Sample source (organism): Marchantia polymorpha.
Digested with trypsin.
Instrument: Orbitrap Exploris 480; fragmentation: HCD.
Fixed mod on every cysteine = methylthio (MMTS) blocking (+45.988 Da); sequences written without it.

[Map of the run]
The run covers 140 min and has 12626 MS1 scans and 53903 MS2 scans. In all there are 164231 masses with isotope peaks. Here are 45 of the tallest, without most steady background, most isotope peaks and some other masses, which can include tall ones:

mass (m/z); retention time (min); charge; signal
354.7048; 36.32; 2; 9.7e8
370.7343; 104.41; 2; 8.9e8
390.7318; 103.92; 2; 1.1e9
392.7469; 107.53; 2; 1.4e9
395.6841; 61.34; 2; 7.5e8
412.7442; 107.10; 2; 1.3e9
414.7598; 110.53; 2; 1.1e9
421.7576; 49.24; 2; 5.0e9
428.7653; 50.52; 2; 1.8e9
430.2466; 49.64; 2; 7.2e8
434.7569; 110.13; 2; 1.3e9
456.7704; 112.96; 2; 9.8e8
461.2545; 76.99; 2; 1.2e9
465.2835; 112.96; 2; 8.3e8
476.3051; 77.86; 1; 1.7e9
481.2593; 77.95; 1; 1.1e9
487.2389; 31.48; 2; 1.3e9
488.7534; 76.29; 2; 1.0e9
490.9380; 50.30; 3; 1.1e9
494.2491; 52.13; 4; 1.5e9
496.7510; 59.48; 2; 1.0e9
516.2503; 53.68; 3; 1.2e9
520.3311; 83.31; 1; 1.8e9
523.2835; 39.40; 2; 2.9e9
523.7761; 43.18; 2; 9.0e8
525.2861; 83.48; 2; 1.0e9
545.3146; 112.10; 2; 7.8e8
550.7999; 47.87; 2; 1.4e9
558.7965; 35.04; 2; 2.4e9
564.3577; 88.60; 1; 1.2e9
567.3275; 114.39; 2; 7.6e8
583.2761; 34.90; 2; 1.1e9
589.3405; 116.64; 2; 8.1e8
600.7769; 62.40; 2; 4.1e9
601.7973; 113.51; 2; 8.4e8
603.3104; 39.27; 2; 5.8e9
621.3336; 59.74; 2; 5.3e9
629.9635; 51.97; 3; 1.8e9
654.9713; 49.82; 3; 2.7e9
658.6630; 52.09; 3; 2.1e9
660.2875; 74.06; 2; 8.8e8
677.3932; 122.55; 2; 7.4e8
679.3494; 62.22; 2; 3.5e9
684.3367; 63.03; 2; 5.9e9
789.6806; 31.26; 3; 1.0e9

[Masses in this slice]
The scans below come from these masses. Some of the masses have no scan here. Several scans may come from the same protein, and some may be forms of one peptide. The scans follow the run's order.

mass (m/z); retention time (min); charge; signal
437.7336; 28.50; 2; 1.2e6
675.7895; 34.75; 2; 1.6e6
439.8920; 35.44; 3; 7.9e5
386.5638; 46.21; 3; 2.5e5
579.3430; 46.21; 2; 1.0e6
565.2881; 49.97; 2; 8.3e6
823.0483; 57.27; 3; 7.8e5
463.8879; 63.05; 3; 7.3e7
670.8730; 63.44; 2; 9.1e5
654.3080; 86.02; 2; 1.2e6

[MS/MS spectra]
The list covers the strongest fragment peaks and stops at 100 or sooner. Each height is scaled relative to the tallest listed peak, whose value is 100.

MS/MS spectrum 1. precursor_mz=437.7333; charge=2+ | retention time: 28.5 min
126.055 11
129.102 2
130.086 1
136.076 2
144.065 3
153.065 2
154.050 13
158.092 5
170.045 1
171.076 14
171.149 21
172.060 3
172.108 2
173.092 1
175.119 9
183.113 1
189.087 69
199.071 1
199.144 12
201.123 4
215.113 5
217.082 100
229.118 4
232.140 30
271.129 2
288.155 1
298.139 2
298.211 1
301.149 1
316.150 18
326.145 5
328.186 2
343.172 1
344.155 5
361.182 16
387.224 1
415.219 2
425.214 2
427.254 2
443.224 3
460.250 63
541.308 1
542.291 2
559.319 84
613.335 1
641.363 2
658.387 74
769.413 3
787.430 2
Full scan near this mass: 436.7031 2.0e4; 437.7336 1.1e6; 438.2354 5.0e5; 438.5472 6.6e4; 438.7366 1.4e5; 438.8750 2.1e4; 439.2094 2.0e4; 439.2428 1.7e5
Rank 1: SEVVVEGR (99%)
Source protein: CBM20 domain-containing protein (Mp_7g15630, A0AAF6C015)
Ion assignments:
158.092: y1-NH3
171.149: int VV-CO
175.119: y1
189.087: a2
199.071: b2-H2O
199.144: int VV
201.123: int EV-CO
215.113: y2-NH3
217.082: b2
229.118: int EV
232.140: y2
288.155: a3
298.139: b3-H2O
298.211: int VVV
316.150: b3
328.186: int EVV
343.172: y3-H2O
344.155: y3-NH3
361.182: y3
387.224: a4
415.219: b4
427.254: int EVVV
443.224: y4-NH3
460.250: y4
541.308: y5-H2O
542.291: y5-NH3
559.319: y5
641.363: y6-NH3
658.387: y6
769.413: y7-H2O
787.430: y7

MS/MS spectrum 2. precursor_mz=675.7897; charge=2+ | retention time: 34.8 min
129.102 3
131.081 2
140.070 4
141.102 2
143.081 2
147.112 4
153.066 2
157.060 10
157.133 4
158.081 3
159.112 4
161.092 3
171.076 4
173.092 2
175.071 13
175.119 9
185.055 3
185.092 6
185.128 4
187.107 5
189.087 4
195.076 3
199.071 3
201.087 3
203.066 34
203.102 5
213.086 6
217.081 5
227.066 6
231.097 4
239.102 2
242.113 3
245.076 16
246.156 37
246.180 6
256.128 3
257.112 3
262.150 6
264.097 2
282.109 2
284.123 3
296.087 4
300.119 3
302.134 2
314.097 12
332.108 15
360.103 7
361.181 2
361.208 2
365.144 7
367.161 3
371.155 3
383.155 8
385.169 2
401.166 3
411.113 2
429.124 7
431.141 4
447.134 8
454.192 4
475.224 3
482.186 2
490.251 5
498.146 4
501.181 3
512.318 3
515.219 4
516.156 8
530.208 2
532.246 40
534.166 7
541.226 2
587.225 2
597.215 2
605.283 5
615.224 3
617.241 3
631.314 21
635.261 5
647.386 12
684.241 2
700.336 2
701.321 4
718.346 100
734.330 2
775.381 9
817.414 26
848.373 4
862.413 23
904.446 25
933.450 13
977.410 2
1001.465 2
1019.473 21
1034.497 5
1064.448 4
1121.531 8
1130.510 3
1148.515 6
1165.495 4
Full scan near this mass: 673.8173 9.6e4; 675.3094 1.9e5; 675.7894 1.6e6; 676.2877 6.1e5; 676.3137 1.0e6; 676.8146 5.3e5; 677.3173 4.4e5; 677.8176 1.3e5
Rank 1: SDEDSVSVGNDAR (99%)
Source protein: CBM20 domain-containing protein (Mp_7g15630, A0AAF6C015)
Ion assignments:
159.112: int SV-CO
175.071: a2
175.119: y1
185.055: b2-H2O
187.107: int SV
203.066: b2
217.081: int DE-CO
227.066: int DE-H2O
245.076: int DE
246.156: y2
284.123: int DSV-H2O
302.134: int DSV
314.097: b3-H2O
332.108: b3
360.103: int DED
361.181: y3
429.124: b4-H2O
447.134: b4
475.224: y4
515.219: y5-NH3
516.156: b5-H2O
532.246: y5
534.166: b5
615.224: b6-H2O
631.314: y6
700.336: y7-H2O
701.321: y7-NH3
718.346: y7
817.414: y8
904.446: y9
1001.465: y10-H2O
1019.473: y10
1130.510: y11-H2O
1148.515: y11

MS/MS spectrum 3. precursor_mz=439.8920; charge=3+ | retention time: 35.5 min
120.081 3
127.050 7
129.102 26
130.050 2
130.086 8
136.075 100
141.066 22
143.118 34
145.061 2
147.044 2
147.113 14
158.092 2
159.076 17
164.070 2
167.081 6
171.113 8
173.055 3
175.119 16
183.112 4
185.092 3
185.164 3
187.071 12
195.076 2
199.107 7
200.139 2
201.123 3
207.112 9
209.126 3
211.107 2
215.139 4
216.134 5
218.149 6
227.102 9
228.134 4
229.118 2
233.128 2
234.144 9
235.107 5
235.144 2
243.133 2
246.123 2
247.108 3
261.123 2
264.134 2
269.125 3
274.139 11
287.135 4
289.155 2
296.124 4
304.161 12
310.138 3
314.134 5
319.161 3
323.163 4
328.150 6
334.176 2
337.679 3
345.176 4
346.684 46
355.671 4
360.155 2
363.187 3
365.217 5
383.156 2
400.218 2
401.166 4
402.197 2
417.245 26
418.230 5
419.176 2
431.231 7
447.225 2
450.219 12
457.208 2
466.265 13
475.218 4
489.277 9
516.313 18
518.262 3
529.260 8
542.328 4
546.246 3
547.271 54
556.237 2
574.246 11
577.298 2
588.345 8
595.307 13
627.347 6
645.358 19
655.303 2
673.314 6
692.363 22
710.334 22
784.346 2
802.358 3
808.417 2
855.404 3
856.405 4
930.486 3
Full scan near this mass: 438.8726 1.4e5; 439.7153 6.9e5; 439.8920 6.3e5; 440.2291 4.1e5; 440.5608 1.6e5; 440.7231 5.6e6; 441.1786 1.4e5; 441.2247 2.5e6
Rank 1: GDSKGEVEVIER (99%)
Source protein: CBM20 domain-containing protein (Mp_7g15630, A0AAF6C015)
Ion assignments:
145.061: a2
158.092: y1-NH3
173.055: b2
175.119: y1
209.126: y3^2
287.135: y2-NH3
304.161: y2
400.218: y3-NH3
417.245: y3
516.313: y4
556.237: b6-H2O
574.246: b6
627.347: y5-H2O
645.358: y5
655.303: b7-H2O
673.314: b7
784.346: b8-H2O
802.358: b8
930.486: y8

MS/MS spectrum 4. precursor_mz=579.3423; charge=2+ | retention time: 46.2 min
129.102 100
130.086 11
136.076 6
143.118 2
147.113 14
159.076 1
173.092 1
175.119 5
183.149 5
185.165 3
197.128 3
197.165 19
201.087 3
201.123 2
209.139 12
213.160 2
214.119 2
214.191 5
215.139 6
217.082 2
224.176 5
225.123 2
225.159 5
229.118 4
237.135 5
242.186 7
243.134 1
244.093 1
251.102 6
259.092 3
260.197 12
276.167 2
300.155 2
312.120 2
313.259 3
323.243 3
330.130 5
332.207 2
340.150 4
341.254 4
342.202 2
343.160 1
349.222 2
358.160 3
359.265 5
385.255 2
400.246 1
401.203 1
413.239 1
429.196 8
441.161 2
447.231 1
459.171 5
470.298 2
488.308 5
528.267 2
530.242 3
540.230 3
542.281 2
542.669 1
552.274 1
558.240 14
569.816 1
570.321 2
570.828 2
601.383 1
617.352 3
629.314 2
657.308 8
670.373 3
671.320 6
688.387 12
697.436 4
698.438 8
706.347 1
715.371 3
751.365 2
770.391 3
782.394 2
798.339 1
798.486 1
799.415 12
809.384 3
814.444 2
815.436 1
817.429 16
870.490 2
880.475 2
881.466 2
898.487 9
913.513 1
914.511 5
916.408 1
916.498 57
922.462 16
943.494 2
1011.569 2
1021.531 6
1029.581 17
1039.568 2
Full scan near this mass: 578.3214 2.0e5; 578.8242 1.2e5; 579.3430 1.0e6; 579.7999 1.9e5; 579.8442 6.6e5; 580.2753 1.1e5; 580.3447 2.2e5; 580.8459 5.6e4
Rank 1: KIVEAEEVLK (99%)
Source protein: CBM20 domain-containing protein (Mp_7g15630, A0AAF6C015)
Ion assignments:
129.102: y1-H2O
130.086: y1-NH3
147.113: y1
214.191: a2
224.176: b2-H2O
225.159: b2-NH3
242.186: b2
260.197: y2
300.155: int VEA
312.120: int EAE-H2O
313.259: a3
323.243: b3-H2O
330.130: int EAE
340.150: int EEV-H2O
341.254: b3
342.202: int IVE
358.160: int EEV
359.265: y3
413.239: int IVEA
429.196: int VEAE
459.171: int EAEE
470.298: b4
488.308: y4
570.828: prec-NH3^2
617.352: y5
670.373: b6
688.387: y6
782.394: b7-NH3
799.415: b7
817.429: y7
870.490: a8
880.475: b8-H2O
881.466: b8-NH3
898.487: b8
916.498: y8
1011.569: b9
1029.581: y9

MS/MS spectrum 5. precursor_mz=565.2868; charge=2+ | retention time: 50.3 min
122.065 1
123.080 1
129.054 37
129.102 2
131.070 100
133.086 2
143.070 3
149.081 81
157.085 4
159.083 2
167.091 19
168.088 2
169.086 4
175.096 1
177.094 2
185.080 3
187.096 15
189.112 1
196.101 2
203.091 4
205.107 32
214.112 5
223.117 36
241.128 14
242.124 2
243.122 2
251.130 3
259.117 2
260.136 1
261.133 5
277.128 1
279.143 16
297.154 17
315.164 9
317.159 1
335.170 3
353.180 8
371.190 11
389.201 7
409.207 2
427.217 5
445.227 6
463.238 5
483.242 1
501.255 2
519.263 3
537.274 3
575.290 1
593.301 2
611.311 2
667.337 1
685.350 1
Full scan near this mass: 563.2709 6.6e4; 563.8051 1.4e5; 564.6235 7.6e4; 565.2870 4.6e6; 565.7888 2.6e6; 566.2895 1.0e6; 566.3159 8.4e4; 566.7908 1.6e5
Rank 1: unidentified

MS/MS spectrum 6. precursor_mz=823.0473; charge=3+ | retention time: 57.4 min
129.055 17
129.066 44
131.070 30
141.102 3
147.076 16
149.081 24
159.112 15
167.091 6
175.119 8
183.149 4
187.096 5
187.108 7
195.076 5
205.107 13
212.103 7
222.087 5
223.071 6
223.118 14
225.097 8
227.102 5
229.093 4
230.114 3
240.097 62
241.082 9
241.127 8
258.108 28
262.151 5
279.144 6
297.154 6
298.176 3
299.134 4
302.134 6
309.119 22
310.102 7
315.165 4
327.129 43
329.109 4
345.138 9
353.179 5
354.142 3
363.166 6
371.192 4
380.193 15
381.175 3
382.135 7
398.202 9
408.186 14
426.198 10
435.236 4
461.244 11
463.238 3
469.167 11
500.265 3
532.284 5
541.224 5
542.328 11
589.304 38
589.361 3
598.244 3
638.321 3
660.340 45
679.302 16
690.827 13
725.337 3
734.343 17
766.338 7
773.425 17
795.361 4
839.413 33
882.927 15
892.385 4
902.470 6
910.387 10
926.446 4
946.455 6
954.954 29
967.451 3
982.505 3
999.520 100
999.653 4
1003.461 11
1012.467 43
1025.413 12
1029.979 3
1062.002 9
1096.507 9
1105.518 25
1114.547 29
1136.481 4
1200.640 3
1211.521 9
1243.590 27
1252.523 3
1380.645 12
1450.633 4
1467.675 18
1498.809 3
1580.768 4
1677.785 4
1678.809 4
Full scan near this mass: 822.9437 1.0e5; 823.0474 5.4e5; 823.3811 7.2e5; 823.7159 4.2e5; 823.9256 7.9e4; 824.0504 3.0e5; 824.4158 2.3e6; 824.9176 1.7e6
Rank 1: EQSVDGSSPISHEDPEIAGAAQSR (99%)
Source protein: CBM20 domain-containing protein (Mp_7g15630, A0AAF6C015)
Ion assignments:
129.066: int AG
159.112: int SV-CO
175.119: y1
187.096: y3-NH3^2
187.108: int SV
225.097: int SH
227.102: int PE
230.114: a2
240.097: b2-H2O
241.082: b2-NH3
258.108: b2
262.151: y2
297.154: int QSV-H2O
298.176: int SPI
302.134: int SVD
315.165: int QSV
327.129: b3-H2O
345.138: b3
354.142: int SHE
371.192: int EIAG
382.135: int HED
426.198: b4-H2O
435.236: int PISH
461.244: y4
469.167: int SHED
500.265: y10^2
532.284: y5
541.224: b5-H2O
589.304: y6
598.244: b6-H2O
660.340: y7
679.302: int PISHED
690.827: y13^2
725.337: y14-H2O^2
734.343: y14^2
773.425: y8
839.413: y16^2
882.927: y17^2
902.470: y9
926.446: y18^2
954.954: y19^2
999.520: y10
1003.461: y20-H2O^2
1012.467: y20^2
1062.002: y21^2
1096.507: y22-H2O^2
1105.518: y22^2
1114.547: y11
1243.590: y12
1380.645: y13
1467.675: y14
1580.768: y15

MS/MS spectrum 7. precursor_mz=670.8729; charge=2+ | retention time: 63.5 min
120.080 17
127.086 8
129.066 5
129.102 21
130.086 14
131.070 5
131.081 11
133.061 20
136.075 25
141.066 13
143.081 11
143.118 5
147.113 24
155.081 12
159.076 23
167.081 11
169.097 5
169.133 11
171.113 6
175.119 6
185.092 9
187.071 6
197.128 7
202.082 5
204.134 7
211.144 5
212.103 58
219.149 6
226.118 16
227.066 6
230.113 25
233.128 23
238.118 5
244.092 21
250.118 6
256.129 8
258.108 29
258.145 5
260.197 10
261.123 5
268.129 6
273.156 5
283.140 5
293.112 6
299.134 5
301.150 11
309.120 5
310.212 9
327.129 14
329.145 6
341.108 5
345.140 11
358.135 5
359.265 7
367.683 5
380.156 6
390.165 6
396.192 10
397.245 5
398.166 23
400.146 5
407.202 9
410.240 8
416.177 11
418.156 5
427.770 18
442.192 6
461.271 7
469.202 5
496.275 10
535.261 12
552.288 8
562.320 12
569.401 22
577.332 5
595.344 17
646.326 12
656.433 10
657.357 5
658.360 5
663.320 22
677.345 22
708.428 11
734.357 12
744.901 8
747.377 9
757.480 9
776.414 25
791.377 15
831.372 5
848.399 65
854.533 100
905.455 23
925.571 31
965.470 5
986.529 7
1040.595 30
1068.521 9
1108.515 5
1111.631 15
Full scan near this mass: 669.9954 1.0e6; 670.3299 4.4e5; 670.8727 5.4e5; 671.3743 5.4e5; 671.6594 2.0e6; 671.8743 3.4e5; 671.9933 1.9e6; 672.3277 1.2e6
Rank 1: ASAADAPTSPLVIK (99%)
Source protein: Glabrous enhancer-binding protein-like DBD domain-containing protein (AXG93_203s1220, A0A176VIK9)
Ion assignments:
129.102: y1-H2O
130.086: y1-NH3
131.081: a2
141.066: b2-H2O
147.113: y1
159.076: b2
212.103: b3-H2O
230.113: b3
258.108: int AAD
260.197: y2
273.156: a4
283.140: b4-H2O
301.150: b4
310.212: int PLV
329.145: int AADA
345.140: int SAAD
359.265: y3
397.245: int SPLV
398.166: b5-H2O
416.177: b5
427.770: y8^2
469.202: b6-H2O
496.275: int PTSPL
569.401: y5
595.344: int PTSPLV
656.433: y6
757.480: y7
854.533: y8
925.571: y9
1040.595: y10
1111.631: y11

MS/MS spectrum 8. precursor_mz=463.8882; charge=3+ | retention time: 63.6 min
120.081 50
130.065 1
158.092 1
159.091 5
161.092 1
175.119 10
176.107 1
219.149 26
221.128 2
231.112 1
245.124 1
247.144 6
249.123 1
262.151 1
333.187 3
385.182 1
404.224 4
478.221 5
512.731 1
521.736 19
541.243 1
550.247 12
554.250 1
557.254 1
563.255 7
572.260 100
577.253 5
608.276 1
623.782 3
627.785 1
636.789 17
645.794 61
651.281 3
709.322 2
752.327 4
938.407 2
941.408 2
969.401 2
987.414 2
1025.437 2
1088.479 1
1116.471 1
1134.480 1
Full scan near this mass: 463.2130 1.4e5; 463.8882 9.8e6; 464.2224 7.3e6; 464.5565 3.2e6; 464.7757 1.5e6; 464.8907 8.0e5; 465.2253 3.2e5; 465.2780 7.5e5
Rank 1: VFMSRTESNYR (50%)
Source protein: Protein kinase domain-containing protein (AXG93_3932s1080, A0A176VHJ5), if the peptide is right
Ion assignments:
120.081: Imm-F
158.092: y1-NH3
175.119: y1
219.149: a2
247.144: b2
385.182: y6^2
563.255: y9-H2O^2
572.260: y9^2
608.276: b10^2
636.789: y10-H2O^2
645.794: y10^2
651.281: y5-NH3
752.327: y6-NH3

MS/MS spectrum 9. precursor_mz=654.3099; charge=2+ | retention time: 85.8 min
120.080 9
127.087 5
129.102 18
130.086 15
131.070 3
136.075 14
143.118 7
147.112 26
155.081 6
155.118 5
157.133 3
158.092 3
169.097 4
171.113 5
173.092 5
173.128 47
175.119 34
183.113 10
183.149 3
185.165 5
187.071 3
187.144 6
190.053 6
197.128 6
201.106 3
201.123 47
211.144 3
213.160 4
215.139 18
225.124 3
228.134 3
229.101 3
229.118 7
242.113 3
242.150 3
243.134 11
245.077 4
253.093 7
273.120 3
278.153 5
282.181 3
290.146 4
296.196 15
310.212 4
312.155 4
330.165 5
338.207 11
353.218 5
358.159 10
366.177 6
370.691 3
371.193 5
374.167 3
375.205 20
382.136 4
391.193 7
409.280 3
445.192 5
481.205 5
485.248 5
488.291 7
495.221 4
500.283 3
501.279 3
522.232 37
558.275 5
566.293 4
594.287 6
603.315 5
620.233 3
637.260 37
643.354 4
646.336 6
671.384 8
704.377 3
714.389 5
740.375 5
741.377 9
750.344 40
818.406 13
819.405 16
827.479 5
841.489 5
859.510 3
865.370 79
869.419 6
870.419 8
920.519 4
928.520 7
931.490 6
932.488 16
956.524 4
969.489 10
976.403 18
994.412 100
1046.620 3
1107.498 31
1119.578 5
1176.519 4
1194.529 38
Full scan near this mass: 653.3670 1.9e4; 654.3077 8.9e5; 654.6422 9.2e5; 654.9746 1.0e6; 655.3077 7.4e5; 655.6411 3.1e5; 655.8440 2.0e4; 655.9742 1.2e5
Rank 1: LSIEDIDMTDR (99%)
Source protein: CBM20 domain-containing protein (Mp_7g15630, A0AAF6C015)
Ion assignments:
158.092: y1-NH3
173.128: a2
175.119: y1
183.113: b2-H2O
201.123: b2
215.139: int IE-CO
225.124: int IE-H2O
229.118: int DI
243.134: int IE
245.077: int ED
273.120: y2-NH3
290.146: y2
296.196: b3-H2O
312.155: int SIE-H2O
330.165: int SIE
358.159: int IED
374.167: y3-NH3
391.193: y3
445.192: int SIED
522.232: y4
558.275: b5
620.233: y5-NH3
637.260: y5
750.344: y6
865.370: y7
976.403: y8-H2O
994.412: y8
1107.498: y9
1176.519: y10-H2O
1194.529: y10

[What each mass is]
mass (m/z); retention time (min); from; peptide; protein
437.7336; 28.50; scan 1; SEVVVEGR; CBM20 domain-containing protein (A0AAF6C015)
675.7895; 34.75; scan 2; SDEDSVSVGNDAR; CBM20 domain-containing protein (A0AAF6C015)
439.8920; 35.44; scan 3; GDSKGEVEVIER; CBM20 domain-containing protein (A0AAF6C015)
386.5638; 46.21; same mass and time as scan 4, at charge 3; KIVEAEEVLK; CBM20 domain-containing protein (A0AAF6C015)
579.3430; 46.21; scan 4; KIVEAEEVLK; CBM20 domain-containing protein (A0AAF6C015)
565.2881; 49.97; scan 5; no label; -
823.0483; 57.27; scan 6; EQSVDGSSPISHEDPEIAGAAQSR; CBM20 domain-containing protein (A0AAF6C015)
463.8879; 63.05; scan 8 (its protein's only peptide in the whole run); VFMSRTESNYR (only a guess); Protein kinase domain-containing protein (A0A176VHJ5), if the peptide is right (rests on one peptide)
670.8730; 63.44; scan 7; ASAADAPTSPLVIK; Glabrous enhancer-binding protein-like DBD domain-containing protein (A0A176VIK9)
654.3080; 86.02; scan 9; LSIEDIDMTDR; CBM20 domain-containing protein (A0AAF6C015)

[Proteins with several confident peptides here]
- Scans 1, 2, 3, 4, 6 and 9: 6 peptides of CBM20 domain-containing protein (Mp_7g15630, A0AAF6C015). These scans cover residues 80-91, 207-253, 327-337 and 655-662 of its 1428 residues.